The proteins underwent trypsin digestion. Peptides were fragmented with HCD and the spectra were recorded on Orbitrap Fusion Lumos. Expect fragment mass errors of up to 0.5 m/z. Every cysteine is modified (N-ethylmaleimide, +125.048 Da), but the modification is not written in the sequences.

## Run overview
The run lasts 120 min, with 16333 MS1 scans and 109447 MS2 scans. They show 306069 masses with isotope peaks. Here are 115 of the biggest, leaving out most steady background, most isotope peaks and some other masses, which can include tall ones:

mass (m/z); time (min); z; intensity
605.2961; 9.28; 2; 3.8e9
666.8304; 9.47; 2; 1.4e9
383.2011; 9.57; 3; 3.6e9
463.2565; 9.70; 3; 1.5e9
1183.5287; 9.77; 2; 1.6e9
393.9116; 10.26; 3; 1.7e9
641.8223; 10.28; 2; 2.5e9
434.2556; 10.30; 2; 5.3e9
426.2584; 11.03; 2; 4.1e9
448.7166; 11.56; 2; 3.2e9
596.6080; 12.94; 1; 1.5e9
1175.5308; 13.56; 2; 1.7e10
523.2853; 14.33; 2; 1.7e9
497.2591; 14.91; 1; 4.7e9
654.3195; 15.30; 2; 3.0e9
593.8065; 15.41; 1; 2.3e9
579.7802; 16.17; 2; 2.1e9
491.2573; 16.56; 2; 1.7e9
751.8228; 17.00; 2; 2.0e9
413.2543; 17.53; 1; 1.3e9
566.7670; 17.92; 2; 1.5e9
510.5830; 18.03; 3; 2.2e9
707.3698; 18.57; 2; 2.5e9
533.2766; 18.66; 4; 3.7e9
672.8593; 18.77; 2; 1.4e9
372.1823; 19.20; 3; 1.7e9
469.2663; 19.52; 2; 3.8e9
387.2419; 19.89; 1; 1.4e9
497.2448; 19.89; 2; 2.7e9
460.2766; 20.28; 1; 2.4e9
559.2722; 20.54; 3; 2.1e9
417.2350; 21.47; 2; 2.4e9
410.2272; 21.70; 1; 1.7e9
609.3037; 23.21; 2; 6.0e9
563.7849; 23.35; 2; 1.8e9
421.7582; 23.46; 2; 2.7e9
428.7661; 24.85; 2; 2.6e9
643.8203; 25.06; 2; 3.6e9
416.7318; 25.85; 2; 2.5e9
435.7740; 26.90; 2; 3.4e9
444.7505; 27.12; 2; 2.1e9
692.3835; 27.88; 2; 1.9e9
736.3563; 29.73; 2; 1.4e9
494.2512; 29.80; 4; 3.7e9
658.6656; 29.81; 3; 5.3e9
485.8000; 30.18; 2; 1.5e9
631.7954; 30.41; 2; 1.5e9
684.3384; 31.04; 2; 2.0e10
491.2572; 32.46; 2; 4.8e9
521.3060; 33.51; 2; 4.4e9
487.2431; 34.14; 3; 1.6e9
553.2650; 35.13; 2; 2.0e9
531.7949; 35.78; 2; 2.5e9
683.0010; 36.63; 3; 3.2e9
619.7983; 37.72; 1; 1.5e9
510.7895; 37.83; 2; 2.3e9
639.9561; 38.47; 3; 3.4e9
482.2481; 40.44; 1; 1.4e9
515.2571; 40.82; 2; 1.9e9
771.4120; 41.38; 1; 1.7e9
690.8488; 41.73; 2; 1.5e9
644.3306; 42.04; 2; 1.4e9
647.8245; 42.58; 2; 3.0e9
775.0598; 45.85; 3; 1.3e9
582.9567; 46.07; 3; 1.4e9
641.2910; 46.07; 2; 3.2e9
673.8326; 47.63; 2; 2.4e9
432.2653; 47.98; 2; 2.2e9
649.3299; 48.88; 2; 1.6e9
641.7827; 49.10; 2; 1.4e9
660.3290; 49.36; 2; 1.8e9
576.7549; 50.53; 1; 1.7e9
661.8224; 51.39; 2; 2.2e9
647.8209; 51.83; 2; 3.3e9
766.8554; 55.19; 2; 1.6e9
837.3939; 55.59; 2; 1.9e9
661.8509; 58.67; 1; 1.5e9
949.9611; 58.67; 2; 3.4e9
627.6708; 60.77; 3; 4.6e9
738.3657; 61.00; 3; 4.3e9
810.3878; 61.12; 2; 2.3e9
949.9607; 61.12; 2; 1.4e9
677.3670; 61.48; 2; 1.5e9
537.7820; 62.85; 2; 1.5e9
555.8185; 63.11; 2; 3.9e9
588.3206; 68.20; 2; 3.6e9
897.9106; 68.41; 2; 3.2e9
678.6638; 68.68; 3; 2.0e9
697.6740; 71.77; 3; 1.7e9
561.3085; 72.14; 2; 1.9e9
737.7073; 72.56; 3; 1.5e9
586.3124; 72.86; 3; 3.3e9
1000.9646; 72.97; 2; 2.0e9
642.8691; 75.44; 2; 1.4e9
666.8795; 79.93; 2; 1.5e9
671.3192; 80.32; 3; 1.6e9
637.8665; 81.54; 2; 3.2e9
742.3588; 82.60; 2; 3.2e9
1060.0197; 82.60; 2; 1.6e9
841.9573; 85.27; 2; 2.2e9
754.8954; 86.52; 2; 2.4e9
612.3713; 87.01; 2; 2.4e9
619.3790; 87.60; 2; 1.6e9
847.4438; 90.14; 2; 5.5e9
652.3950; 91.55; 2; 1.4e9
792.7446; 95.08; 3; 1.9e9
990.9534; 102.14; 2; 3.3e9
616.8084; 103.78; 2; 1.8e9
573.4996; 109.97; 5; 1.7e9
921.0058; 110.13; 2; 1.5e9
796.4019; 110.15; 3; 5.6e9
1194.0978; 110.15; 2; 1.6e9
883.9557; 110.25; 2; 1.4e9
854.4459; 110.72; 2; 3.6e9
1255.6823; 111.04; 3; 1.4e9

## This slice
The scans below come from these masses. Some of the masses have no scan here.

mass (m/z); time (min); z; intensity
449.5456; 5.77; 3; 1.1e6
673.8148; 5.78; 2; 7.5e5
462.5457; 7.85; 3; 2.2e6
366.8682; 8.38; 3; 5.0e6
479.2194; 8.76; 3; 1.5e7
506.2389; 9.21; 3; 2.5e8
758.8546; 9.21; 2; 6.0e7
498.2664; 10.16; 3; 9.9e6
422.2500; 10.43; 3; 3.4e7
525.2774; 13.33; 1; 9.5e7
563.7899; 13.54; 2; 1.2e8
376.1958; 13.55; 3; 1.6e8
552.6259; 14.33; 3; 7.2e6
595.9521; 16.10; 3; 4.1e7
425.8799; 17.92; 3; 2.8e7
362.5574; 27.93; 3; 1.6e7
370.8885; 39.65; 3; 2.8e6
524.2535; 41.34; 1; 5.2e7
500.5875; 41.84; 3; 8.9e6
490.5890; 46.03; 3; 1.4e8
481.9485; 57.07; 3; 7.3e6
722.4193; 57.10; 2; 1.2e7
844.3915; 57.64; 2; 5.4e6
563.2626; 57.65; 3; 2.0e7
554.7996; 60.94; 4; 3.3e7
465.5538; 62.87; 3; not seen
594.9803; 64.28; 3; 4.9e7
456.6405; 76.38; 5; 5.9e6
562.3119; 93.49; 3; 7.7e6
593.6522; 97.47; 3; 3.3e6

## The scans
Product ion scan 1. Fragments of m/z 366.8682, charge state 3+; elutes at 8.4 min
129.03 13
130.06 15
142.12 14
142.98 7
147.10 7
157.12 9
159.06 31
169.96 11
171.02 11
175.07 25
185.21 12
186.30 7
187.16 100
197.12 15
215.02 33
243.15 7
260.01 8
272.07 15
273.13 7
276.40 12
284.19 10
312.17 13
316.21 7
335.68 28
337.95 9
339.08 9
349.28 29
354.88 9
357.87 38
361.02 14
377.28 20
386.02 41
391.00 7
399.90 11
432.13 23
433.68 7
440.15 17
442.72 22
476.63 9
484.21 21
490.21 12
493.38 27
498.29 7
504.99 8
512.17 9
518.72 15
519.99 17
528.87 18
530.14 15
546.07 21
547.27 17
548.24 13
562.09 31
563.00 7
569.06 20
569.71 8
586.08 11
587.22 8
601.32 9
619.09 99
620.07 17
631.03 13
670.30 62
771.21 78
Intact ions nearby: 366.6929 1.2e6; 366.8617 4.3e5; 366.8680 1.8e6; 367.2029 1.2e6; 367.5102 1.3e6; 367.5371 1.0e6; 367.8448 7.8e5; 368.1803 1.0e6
Best match: ITLTTEQHR, near certain, 99%
Assigned peaks: y1 at 175.07; a2 at 187.16; b2-H2O at 197.12; b2 or b4++ at 215.02; y2 at 312.17; y5++ at 335.68; prec-H2O+++ at 361.02; y6++ at 386.02; y7-H2O++ at 433.68; y3 at 440.15; y7++ at 442.72; y8++ at 493.38; b5 at 530.14; y4 at 569.06; y5 at 670.30; y6 at 771.21

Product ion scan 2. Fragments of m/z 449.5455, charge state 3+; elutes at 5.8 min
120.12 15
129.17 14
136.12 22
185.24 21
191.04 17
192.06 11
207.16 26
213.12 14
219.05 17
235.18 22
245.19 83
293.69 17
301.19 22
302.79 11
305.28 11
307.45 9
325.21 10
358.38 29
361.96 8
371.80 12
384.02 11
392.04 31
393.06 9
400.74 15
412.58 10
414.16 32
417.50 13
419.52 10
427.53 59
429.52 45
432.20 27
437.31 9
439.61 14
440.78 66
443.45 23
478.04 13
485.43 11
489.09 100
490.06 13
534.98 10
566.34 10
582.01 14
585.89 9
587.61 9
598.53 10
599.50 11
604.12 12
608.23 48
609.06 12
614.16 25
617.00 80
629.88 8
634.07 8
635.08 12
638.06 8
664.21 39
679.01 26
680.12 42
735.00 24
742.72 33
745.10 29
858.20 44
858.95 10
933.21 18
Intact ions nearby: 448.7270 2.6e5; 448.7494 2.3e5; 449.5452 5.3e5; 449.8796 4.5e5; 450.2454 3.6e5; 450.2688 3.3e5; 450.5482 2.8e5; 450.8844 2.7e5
Best match: IYHAEEDPSSAK, near certain, 99%
Assigned peaks: y5++ at 245.19; y6++ at 302.79; y4 at 392.04; y4 isotope at 393.06; b3 at 414.16; b7++ at 429.52; prec-H2O+++ at 443.45; b8++ at 478.04; y5 at 489.09; y5 isotope at 490.06; y6 at 604.12; b5 at 614.16; y11++ at 617.00; b7 at 858.20; y9 at 933.21

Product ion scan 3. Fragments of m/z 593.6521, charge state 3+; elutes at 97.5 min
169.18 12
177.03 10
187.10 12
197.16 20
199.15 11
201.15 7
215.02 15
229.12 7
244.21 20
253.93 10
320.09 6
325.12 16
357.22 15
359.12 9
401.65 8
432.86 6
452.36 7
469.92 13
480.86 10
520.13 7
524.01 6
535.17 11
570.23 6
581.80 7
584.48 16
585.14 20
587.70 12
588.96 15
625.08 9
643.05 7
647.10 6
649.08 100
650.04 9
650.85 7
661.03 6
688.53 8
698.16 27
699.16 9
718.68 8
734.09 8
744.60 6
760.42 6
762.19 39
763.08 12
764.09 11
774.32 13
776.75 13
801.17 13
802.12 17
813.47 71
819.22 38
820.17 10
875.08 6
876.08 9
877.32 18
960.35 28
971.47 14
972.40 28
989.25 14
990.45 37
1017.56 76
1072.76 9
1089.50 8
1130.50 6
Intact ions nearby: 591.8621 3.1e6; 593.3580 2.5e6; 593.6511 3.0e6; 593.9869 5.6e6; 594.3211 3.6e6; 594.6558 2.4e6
Best match: RQSYNIGFDLDILPK, near certain, 99%
Assigned peaks: y2 at 244.21; b5++ at 325.12; y3 at 357.22; y4 at 469.92; y8++ at 480.86; b4 at 535.17; y5 at 585.14; prec-H2O+++ at 587.70; b5 at 649.08; b5 isotope at 650.04; y6 at 698.16; y6 isotope at 699.16; b6 at 762.19; b6 isotope at 763.08; y7 at 813.47; b7 at 819.22; b7 isotope at 820.17; y8 at 960.35; y9 at 1017.56; y10 at 1130.50

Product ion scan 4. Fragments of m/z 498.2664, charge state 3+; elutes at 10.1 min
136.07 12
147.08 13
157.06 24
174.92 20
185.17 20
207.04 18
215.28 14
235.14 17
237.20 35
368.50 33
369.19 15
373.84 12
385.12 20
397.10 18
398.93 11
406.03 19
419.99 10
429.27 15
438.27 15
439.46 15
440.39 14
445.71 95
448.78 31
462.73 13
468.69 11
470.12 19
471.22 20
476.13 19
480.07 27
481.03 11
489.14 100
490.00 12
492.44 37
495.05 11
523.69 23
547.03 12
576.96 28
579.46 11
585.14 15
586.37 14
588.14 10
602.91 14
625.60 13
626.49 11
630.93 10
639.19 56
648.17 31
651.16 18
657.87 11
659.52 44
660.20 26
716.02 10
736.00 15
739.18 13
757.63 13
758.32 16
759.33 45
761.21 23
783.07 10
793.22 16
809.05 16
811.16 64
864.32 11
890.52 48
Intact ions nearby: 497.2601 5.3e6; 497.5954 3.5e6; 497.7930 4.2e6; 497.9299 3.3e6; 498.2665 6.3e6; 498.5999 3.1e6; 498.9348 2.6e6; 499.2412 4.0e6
Best match: SSGSQGVPGPPAPARK, near certain, 99%
Assigned peaks: y1 at 147.08; b2-H2O at 157.06; b2 at 174.92; y8++ at 397.10; y9++ at 445.71; y4 at 471.22; b11++ or a6 at 476.13; prec-H2O+++ at 492.44; y11++ at 523.69; b7-H2O at 585.14; y12++ at 588.14; y6 at 639.19; y14++ at 659.52; y8 at 793.22; y9 at 890.52

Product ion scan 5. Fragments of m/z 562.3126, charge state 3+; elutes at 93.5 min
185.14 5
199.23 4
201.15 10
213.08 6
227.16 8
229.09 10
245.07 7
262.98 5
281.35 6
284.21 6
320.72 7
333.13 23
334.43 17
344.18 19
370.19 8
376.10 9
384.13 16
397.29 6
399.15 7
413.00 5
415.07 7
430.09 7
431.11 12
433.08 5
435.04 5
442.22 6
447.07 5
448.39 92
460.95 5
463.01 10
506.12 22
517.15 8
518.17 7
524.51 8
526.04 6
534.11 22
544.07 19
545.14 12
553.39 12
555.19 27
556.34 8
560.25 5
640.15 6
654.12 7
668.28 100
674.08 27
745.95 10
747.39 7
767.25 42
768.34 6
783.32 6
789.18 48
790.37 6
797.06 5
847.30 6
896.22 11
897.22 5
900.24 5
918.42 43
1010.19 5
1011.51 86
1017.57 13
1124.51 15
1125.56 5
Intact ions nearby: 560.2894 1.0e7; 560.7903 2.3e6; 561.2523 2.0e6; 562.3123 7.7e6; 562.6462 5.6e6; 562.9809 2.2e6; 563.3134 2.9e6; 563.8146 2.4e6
Best match: GRDILIVEDIIDTGR, near certain, 99%
Assigned peaks: y3 at 333.13; b7++ at 384.13; y4-H2O at 430.09; y4-NH3 at 431.11; b4 at 442.22; y4 or b8++ at 448.39; b9++ at 506.12; y5-NH3 at 544.07; b5 at 555.19; b6 at 668.28; y6 at 674.08; b7 at 767.25; b7 isotope at 768.34; y7 at 789.18; y7 isotope at 790.37; b8 at 896.22; b8 isotope at 897.22; y8 at 918.42; b9 at 1011.51; y9 at 1017.57; b10 at 1124.51; b10 isotope at 1125.56

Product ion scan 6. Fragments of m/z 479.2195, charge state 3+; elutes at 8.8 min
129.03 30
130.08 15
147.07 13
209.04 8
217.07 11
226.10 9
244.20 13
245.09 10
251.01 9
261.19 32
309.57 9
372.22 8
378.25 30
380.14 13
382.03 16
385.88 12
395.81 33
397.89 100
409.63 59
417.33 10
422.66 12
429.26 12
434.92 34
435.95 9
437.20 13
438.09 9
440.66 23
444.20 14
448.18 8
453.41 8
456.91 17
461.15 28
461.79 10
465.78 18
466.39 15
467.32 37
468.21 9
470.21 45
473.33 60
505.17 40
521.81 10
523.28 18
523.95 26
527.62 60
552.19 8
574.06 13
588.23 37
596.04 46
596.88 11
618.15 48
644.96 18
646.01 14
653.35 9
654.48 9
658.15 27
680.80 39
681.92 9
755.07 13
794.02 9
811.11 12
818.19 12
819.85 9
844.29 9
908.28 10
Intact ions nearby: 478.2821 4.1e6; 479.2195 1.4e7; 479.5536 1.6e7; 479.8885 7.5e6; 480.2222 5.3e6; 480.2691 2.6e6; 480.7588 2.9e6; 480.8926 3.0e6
Best match: DEHGIEHIDENK, near certain, 99%
Assigned peaks: y1-H2O at 129.03; y1 at 147.07; a2 at 217.07; y2 at 261.19; y3-H2O at 372.22; y6++ at 378.25; b3 at 382.03; y10+++ at 397.89; b7++ at 409.63; b8++ at 466.39; prec-H2O+++ at 473.33; y4 at 505.17; b9++ at 523.95; y9++ at 527.62; b5 at 552.19; b10++ at 588.23; y10++ at 596.04; y5 at 618.15; b7 at 818.19

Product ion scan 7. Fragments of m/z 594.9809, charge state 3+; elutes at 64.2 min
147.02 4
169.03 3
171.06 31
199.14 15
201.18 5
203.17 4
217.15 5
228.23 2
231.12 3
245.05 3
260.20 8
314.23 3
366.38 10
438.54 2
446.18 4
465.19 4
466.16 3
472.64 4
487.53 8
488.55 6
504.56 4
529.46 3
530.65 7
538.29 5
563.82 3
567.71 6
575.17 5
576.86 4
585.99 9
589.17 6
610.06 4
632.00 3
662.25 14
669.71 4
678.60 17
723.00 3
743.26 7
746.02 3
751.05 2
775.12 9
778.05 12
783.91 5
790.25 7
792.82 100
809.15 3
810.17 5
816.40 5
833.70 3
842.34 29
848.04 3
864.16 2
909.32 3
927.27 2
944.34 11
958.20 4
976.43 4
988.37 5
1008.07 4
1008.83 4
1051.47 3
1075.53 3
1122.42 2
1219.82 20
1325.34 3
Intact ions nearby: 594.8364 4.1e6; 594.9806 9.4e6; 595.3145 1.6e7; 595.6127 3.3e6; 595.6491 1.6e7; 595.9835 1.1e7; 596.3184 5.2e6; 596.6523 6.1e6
Best match: no confident match

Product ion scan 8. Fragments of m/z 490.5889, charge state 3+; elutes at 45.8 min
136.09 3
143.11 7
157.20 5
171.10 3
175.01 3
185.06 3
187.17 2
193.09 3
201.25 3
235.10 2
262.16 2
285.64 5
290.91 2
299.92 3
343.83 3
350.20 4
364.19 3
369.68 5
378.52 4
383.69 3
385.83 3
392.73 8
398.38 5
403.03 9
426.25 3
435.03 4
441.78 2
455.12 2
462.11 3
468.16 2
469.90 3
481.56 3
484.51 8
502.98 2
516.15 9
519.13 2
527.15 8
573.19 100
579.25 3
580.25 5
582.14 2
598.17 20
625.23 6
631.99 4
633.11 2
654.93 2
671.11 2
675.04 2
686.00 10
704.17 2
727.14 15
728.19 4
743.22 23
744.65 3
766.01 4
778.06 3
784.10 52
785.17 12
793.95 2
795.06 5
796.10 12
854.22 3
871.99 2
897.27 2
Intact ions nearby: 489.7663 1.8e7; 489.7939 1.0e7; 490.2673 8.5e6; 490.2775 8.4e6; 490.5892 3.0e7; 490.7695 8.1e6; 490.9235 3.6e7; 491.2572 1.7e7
Best match: ARELGAEGIGLCR, near certain, 99%
Assigned peaks: y1 at 175.01; b8++ at 392.73; y2 at 403.03; y3 at 516.15; b5 at 527.15; y4 at 573.19; b6 at 598.17; b7 at 727.14; b7 isotope at 728.19; y6 at 743.22; b8 at 784.10; b8 isotope at 785.17; b9 at 897.27

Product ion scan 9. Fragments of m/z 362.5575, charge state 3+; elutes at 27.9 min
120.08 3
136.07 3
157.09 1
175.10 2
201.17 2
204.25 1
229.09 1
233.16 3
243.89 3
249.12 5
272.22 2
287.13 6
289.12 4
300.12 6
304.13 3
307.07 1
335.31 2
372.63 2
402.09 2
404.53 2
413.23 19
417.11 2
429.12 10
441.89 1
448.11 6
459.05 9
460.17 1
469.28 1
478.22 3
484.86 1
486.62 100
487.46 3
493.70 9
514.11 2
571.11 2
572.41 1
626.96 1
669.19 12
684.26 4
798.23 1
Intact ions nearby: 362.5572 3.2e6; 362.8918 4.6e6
Best match: LFRPIGINR, near certain, 99%
Assigned peaks: F immonium at 120.08; y1 at 175.10; a2 at 233.16; y2 at 289.12; y3 at 402.09; y7++ at 413.23; b3 at 417.11; y4 at 459.05; y4 isotope at 460.17; y8++ at 486.62; b4 at 514.11; y6 at 669.19; b6 at 684.26

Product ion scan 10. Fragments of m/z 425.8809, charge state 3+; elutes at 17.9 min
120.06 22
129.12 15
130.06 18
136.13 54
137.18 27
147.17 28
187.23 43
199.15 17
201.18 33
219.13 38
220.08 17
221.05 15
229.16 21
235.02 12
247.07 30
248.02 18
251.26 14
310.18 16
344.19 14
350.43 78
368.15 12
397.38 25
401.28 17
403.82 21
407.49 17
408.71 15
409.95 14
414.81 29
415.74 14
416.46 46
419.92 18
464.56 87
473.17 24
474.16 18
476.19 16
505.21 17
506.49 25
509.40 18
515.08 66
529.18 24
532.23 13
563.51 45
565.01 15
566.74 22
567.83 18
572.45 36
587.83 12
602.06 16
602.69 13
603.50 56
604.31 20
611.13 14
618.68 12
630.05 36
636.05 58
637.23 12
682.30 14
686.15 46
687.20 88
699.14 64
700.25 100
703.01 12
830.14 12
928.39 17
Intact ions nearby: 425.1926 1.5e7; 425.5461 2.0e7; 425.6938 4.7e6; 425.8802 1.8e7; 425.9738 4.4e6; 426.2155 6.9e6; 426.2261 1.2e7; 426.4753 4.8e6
Best match: MDTPMPEAVRK as its M+1 isotope, near certain, 99%
Assigned peaks: y1-H2O at 129.12; y1-NH3 at 130.06; y1 at 147.17; a2 at 219.13; b2 at 247.07; y6++ at 350.43; y8++ at 464.56; y4 at 473.17; y9++ at 515.08; b10++ at 565.01; y10++ at 572.45; y6 at 699.14

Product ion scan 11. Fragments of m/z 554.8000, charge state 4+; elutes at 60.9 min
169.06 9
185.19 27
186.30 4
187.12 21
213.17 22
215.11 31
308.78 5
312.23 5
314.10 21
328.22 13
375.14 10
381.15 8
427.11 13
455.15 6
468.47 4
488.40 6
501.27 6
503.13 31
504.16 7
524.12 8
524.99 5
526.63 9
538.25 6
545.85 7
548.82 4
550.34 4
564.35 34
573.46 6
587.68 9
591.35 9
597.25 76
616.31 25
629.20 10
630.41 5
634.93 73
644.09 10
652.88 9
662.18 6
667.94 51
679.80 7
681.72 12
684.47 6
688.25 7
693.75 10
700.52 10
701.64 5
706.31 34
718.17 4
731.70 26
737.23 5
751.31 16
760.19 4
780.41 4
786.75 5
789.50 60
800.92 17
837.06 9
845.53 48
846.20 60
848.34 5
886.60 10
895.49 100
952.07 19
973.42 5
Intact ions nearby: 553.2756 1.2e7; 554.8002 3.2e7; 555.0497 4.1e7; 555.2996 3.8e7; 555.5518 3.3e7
Best match: VDVIVLDSAHGHSGNVLQTVR, near certain, 99%
Assigned peaks: a2 at 187.12; b2 at 215.11; y5++ at 308.78; b3 at 314.10; y3 at 375.14; b4 at 427.11; y4 at 503.13; y4 isotope at 504.16; prec-H2O++++ at 550.34; y16+++ at 564.35; y17+++ at 597.25; y5 at 616.31; y18+++ at 634.93; y12++ at 652.88; y19+++ at 667.94; y13++ at 688.25; y20+++ at 706.31; y14++ at 731.70; b15++ at 751.31; y15++ at 789.50; b16++ at 800.92; y16-H2O++ at 837.06; y16++ at 846.20; y8 or y17-H2O++ at 886.60; y17++ at 895.49; y18++ at 952.07; y9 at 973.42

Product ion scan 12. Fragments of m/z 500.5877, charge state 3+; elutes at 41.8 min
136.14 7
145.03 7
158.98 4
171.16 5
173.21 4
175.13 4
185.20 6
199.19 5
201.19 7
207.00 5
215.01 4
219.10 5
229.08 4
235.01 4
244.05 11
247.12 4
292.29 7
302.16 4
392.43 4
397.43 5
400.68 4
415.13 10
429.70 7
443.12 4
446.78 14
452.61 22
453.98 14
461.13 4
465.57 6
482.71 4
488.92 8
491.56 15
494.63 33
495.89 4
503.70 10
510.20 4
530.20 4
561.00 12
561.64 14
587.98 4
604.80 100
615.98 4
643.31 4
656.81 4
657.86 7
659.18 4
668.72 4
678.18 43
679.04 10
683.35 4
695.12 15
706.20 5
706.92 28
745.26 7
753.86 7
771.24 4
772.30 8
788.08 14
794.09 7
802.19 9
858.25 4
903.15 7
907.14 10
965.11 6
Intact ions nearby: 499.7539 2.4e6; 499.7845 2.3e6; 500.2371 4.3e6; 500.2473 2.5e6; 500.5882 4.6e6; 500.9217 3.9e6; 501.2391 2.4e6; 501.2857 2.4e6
Best match: SGFSDVLVHDAQPK, near certain, 99%
Assigned peaks: b2 at 145.03; y2 at 244.05; y4 at 443.12; y12+++ at 452.61; y8++ at 453.98; prec-H2O+++ at 494.63; y9++ at 503.70; y10++ at 561.64; y11++ at 604.80; y12++ at 678.18; y6 at 695.12; b7 at 706.20; y13++ at 706.92

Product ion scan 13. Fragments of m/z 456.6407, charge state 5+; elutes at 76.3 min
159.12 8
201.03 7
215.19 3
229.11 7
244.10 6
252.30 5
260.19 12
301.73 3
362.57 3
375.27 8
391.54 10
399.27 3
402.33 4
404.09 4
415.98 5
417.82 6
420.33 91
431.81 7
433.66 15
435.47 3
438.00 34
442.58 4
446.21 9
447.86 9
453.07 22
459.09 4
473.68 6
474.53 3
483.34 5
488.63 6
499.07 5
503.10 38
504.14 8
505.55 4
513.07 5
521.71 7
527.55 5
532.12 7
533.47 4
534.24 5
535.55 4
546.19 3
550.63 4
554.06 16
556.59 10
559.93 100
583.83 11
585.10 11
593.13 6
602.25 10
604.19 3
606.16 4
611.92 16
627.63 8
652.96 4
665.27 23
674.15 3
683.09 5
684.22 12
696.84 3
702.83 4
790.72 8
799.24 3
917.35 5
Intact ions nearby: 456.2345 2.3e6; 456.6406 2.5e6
Best match: PGMLNVHLLPHTHDDVGWLK, near certain, 99%
Assigned peaks: W immonium at 159.12; y2 at 260.19; b12+++ at 438.00; y3 at 446.21; prec-H2O^5 at 453.07; y4 at 503.10; y4 isotope at 504.14; b5 at 513.07; y14+++ at 556.59; b15+++ at 559.93; y5-NH3 at 585.10; y5 at 602.25; y10++ at 604.19; b17+++ or b6 at 611.92; y16+++ at 627.63; y11++ at 652.96; y17+++ at 665.27; b17++ at 917.35

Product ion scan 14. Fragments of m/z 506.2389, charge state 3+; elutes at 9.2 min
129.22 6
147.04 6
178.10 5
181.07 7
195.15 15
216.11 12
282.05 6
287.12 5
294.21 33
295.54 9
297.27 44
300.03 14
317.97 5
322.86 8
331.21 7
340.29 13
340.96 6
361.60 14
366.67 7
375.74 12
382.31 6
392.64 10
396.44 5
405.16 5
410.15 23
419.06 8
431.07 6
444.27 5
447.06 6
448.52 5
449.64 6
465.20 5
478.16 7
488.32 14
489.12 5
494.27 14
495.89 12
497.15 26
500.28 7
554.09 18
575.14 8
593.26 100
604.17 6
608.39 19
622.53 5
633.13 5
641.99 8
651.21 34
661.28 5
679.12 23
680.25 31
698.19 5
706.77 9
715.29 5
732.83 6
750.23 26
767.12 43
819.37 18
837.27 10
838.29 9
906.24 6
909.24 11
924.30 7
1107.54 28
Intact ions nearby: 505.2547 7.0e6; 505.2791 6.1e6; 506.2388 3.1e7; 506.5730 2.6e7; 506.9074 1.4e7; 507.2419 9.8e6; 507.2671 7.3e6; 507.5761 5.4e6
Best match: SQGHPTAASSPSDFK, near certain, 99%
Assigned peaks: y1 at 147.04; b2 at 216.11; y2 at 294.21; y5++ at 297.27; b7++ at 340.29; b8-H2O++ at 366.67; b8++ at 375.74; b4 at 410.15; b9++ at 419.06; y4-H2O at 478.16; y11++ at 554.09; y5-H2O at 575.14; y5 at 593.26; b6 at 608.39; y13++ at 651.21; b7-H2O at 661.28; b7 at 679.12; y6 at 680.25; y14++ at 715.29; b8 at 750.23; y7 at 767.12; b9-H2O at 819.37; b9 at 837.27; y9 at 909.24; b10 at 924.30; y11 at 1107.54

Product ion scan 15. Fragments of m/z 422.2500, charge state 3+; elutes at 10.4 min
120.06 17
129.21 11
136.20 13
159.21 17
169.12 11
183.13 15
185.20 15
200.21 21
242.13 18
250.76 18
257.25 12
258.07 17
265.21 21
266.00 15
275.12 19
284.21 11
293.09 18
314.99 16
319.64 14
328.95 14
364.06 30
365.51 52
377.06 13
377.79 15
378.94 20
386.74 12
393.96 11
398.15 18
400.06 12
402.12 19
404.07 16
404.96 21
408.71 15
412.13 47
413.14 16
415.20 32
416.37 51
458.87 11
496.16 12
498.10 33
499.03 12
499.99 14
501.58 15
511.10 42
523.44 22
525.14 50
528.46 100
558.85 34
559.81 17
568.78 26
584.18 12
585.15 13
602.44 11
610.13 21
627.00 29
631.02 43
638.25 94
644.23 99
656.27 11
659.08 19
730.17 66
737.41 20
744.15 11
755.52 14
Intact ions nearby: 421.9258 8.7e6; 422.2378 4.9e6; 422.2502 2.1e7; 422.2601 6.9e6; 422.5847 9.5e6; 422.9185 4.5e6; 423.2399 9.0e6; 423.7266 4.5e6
Best match: QQEIKQILHK, very likely, 95%
Assigned peaks: b2 at 257.25; y2 at 284.21; y5++ at 319.64; prec-H2O+++ at 416.37; y9++ at 568.78; y5 at 638.25; b6 at 755.52

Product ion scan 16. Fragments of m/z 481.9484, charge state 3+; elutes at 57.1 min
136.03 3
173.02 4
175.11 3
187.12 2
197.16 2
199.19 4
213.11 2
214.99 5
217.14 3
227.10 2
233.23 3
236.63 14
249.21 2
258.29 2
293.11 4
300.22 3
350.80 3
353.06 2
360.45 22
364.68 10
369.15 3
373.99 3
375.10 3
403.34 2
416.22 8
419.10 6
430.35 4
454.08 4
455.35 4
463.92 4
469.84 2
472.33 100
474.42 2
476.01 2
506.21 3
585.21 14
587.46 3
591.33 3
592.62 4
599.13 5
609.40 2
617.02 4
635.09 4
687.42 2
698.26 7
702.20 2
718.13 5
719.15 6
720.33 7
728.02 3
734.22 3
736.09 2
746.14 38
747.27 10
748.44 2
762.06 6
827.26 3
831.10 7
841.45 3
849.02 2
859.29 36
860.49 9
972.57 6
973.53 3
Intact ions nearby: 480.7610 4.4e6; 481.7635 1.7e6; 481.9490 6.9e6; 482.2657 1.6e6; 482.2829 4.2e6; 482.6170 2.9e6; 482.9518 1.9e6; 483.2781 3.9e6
Best match: RVYPTELLPTVR, near certain, 99%
Assigned peaks: Y immonium at 136.03; y1 at 175.11; y4++ at 236.63; b6-H2O++ at 364.68; b3 at 419.10; y4-H2O at 454.08; y4 at 472.33; y5 at 585.21; b5-H2O at 599.13; y6 at 698.26; b6 at 746.14; b6 isotope at 747.27; y7 at 827.26; b7 at 859.29; b8 at 972.57; b8 isotope at 973.53

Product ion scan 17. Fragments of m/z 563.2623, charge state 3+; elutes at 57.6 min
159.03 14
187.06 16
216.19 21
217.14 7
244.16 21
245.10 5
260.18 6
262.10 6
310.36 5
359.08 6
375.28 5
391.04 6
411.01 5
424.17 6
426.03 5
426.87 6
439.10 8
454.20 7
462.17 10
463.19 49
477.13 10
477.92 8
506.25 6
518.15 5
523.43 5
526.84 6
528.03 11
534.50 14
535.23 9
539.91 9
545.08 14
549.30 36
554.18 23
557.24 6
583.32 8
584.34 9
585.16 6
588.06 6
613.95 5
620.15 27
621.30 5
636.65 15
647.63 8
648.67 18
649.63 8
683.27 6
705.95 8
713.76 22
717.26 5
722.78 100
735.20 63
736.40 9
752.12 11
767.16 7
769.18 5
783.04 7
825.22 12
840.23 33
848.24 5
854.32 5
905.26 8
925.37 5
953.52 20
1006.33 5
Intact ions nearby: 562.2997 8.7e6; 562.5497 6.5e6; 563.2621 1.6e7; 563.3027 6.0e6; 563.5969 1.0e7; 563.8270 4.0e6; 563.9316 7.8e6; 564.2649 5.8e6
Best match: GWGDHETGLDASAMLK, near certain, 99%
Assigned peaks: W immonium at 159.03; b2 at 244.16; y2 at 260.18; y3 at 391.04; y4 at 462.17; y13+++ at 463.19; b9++ at 477.13; b10++ at 534.50; y5 at 549.30; b12++ at 613.95; y6 at 620.15; y6 isotope at 621.30; y12++ at 636.65; y14-H2O++ at 713.76; y7-H2O at 717.26; y14++ at 722.78; y7 at 735.20; b8 at 840.23; y8 at 848.24; y9 at 905.26; b9 at 953.52; y10 at 1006.33

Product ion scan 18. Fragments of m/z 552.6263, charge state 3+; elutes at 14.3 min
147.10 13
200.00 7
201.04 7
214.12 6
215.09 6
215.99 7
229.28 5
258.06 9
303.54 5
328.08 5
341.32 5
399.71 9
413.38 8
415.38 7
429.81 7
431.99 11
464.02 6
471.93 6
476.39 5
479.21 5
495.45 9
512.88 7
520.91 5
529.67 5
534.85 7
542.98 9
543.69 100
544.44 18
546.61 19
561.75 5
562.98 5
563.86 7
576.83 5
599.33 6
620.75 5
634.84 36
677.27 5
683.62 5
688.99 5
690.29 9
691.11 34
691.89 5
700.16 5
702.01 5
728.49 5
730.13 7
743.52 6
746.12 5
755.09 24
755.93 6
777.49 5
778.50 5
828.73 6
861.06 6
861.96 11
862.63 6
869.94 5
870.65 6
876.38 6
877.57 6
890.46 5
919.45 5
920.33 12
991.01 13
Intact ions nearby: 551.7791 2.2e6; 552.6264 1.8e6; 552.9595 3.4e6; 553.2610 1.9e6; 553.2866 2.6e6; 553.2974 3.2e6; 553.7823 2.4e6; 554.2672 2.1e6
Best match: RRQSCEAAVAAIQK, likely, 65%
Assigned peaks: y1 at 147.10; y2-NH3 at 258.06; a3 at 413.38; prec-H2O+++ at 546.61; b9++ at 563.86; b11++ at 634.84; b12++ at 691.11

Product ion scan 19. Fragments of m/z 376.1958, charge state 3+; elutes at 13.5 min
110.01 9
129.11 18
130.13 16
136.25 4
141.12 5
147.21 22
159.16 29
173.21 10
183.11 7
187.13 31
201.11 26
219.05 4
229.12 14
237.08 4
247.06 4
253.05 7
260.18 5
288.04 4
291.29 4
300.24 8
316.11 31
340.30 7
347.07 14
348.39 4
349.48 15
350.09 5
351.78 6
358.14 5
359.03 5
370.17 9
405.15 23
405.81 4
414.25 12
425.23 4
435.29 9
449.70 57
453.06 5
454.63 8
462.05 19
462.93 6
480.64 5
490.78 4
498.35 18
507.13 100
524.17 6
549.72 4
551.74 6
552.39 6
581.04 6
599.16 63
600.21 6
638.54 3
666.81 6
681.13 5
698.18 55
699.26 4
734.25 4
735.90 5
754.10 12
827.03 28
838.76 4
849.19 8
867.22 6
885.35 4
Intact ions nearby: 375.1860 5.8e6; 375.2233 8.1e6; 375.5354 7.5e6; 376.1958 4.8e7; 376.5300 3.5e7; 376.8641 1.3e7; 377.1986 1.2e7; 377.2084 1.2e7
Best match: IDAEVHDSLK, near certain, 99%
Assigned peaks: H immonium at 110.01; y1-H2O at 129.11; y1 at 147.21; a2 at 201.11; b2 at 229.12; y2 at 260.18; y5++ or y8+++ at 300.24; y3 at 347.07; y6++ at 349.48; prec-H2O+++ at 370.17; y7-H2O++ at 405.15; y7++ at 414.25; y8++ at 449.70; y4 at 462.05; y4 isotope at 462.93; b9++ at 490.78; y9-H2O++ at 498.35; y9++ at 507.13; y5 at 599.16; y5 isotope at 600.21; y6 at 698.18; y6 isotope at 699.26; b8 at 867.22

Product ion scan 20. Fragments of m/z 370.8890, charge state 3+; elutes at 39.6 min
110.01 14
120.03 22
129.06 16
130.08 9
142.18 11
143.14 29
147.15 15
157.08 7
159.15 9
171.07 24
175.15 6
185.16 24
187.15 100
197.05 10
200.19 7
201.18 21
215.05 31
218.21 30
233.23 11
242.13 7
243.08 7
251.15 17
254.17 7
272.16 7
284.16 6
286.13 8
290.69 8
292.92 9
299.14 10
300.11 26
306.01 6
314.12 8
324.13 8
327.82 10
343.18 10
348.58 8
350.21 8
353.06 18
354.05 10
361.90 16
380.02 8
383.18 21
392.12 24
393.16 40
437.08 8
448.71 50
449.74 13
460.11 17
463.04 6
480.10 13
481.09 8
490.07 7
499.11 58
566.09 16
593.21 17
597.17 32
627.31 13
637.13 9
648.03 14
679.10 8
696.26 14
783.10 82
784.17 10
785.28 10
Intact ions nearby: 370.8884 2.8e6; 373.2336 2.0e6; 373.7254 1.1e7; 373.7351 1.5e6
Best match: ITLSVHLEAK, near certain, 99%
Assigned peaks: H immonium at 110.01; a2 at 187.15; b2-H2O at 197.05; b2 at 215.05; y5++ at 299.14; a3 at 300.11; y6++ at 348.58; y7-H2O++ or b7++ at 383.18; y7++ at 392.12; y8++ at 448.71; y4 at 460.11; y9++ at 499.11; y5 at 597.17; y6 at 696.26

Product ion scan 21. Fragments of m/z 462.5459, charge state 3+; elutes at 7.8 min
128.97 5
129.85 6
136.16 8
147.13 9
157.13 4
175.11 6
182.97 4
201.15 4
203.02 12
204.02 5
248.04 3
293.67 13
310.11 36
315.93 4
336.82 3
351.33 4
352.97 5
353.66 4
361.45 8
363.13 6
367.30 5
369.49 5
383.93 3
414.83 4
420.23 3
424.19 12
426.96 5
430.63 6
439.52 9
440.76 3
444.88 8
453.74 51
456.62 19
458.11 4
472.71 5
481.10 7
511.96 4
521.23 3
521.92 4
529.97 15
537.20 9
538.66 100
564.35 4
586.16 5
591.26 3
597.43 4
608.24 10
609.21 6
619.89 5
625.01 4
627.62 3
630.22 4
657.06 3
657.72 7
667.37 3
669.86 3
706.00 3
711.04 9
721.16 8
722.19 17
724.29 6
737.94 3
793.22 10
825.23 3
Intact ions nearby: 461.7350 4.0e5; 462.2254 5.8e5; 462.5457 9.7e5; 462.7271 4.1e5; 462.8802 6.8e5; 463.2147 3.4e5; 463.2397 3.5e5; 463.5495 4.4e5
Best match: HRYEFNNDYK, near certain, 99%
Assigned peaks: Y immonium at 136.16; y1 at 147.13; b4++ at 293.67; y2 at 310.11; b6++ at 424.19; y4-H2O at 521.23; b8-H2O++ at 529.97; b8++ at 538.66; b4 at 586.16

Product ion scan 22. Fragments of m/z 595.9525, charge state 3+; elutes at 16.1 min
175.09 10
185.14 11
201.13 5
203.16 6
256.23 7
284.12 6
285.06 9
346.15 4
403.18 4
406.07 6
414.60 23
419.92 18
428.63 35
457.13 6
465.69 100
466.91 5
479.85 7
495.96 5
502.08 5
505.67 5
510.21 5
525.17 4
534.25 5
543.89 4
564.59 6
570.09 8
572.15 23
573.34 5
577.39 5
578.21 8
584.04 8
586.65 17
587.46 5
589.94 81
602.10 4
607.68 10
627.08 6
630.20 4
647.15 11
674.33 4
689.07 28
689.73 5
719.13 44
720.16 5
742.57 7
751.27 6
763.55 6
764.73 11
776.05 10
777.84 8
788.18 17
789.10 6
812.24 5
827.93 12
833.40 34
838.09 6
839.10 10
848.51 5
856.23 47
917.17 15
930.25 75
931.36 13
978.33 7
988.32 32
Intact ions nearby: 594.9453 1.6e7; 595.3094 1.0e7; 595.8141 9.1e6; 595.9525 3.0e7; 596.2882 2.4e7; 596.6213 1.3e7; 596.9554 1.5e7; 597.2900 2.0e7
Best match: QRGTEFHPGENIGMGR, near certain, 99%
Assigned peaks: y1 at 175.09; b2 at 285.06; y4 at 419.92; b7++ at 428.63; y9++ at 465.69; b9++ at 505.67; y10++ at 534.25; b10++ at 570.09; b5 at 572.15; b5 isotope at 573.34; prec-H2O+++ at 589.94; y11++ at 607.68; b11++ at 627.08; y6-NH3 at 630.20; y6 at 647.15; b6 at 719.13; b6 isotope at 720.16; y14++ at 751.27; y7 at 776.05; b14++ at 777.84; y8 at 833.40; b7-NH3 at 839.10; b7 at 856.23; y9 at 930.25; y9 isotope at 931.36

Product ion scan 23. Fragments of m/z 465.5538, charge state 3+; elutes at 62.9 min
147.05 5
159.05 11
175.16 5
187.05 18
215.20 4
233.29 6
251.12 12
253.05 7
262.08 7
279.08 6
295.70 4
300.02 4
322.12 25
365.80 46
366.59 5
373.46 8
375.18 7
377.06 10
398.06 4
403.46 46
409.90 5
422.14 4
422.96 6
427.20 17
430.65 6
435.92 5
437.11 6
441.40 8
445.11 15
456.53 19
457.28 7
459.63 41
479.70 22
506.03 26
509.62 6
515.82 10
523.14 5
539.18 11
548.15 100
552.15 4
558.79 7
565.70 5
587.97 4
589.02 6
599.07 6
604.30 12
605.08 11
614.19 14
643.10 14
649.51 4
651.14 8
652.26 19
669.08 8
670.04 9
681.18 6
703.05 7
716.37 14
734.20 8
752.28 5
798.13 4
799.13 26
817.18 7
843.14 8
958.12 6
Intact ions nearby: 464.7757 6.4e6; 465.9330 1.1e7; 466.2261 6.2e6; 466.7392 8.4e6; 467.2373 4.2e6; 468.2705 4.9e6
Best match: DAIHDTVHEMAR, near certain, 99%
Assigned peaks: a2 at 159.05; y1 at 175.16; b2 at 187.05; b3 at 300.02; y5++ at 322.12; y9+++ at 365.80; y3 at 377.06; y10+++ at 403.46; y7++ at 422.14; y11+++ at 427.20; b4 at 437.11; b8++ at 445.11; prec-H2O+++ at 459.63; y8++ at 479.70; y4 at 506.03; b9++ at 509.62; y9-H2O++ at 539.18; y9++ at 548.15; b5 at 552.15; y5 at 643.10; b7-H2O at 734.20; b7 at 752.28; y7 at 843.14

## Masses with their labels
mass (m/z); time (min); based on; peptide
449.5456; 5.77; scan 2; IYHAEEDPSSAK
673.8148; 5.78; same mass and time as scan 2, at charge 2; IYHAEEDPSSAK
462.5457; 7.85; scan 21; HRYEFNNDYK
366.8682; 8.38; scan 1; ITLTTEQHR
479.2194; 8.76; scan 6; DEHGIEHIDENK
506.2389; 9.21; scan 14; SQGHPTAASSPSDFK
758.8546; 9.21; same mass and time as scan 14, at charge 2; SQGHPTAASSPSDFK
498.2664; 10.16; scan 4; SSGSQGVPGPPAPARK
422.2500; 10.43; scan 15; QQEIKQILHK
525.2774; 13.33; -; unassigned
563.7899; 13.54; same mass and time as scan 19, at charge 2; IDAEVHDSLK
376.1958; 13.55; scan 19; IDAEVHDSLK
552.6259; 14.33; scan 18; RRQSCEAAVAAIQK (uncertain)
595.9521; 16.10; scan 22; QRGTEFHPGENIGMGR
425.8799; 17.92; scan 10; MDTPMPEAVRK as its M+1 isotope
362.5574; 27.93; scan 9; LFRPIGINR
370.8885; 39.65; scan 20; ITLSVHLEAK
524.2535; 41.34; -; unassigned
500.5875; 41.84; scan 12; SGFSDVLVHDAQPK
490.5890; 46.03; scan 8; ARELGAEGIGLCR
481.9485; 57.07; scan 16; RVYPTELLPTVR
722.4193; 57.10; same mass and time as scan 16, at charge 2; RVYPTELLPTVR
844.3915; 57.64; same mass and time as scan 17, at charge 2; GWGDHETGLDASAMLK
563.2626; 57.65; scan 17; GWGDHETGLDASAMLK
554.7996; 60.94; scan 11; VDVIVLDSAHGHSGNVLQTVR
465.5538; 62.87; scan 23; DAIHDTVHEMAR
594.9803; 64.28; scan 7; unassigned
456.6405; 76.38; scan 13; PGMLNVHLLPHTHDDVGWLK
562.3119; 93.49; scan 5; GRDILIVEDIIDTGR
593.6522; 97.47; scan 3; RQSYNIGFDLDILPK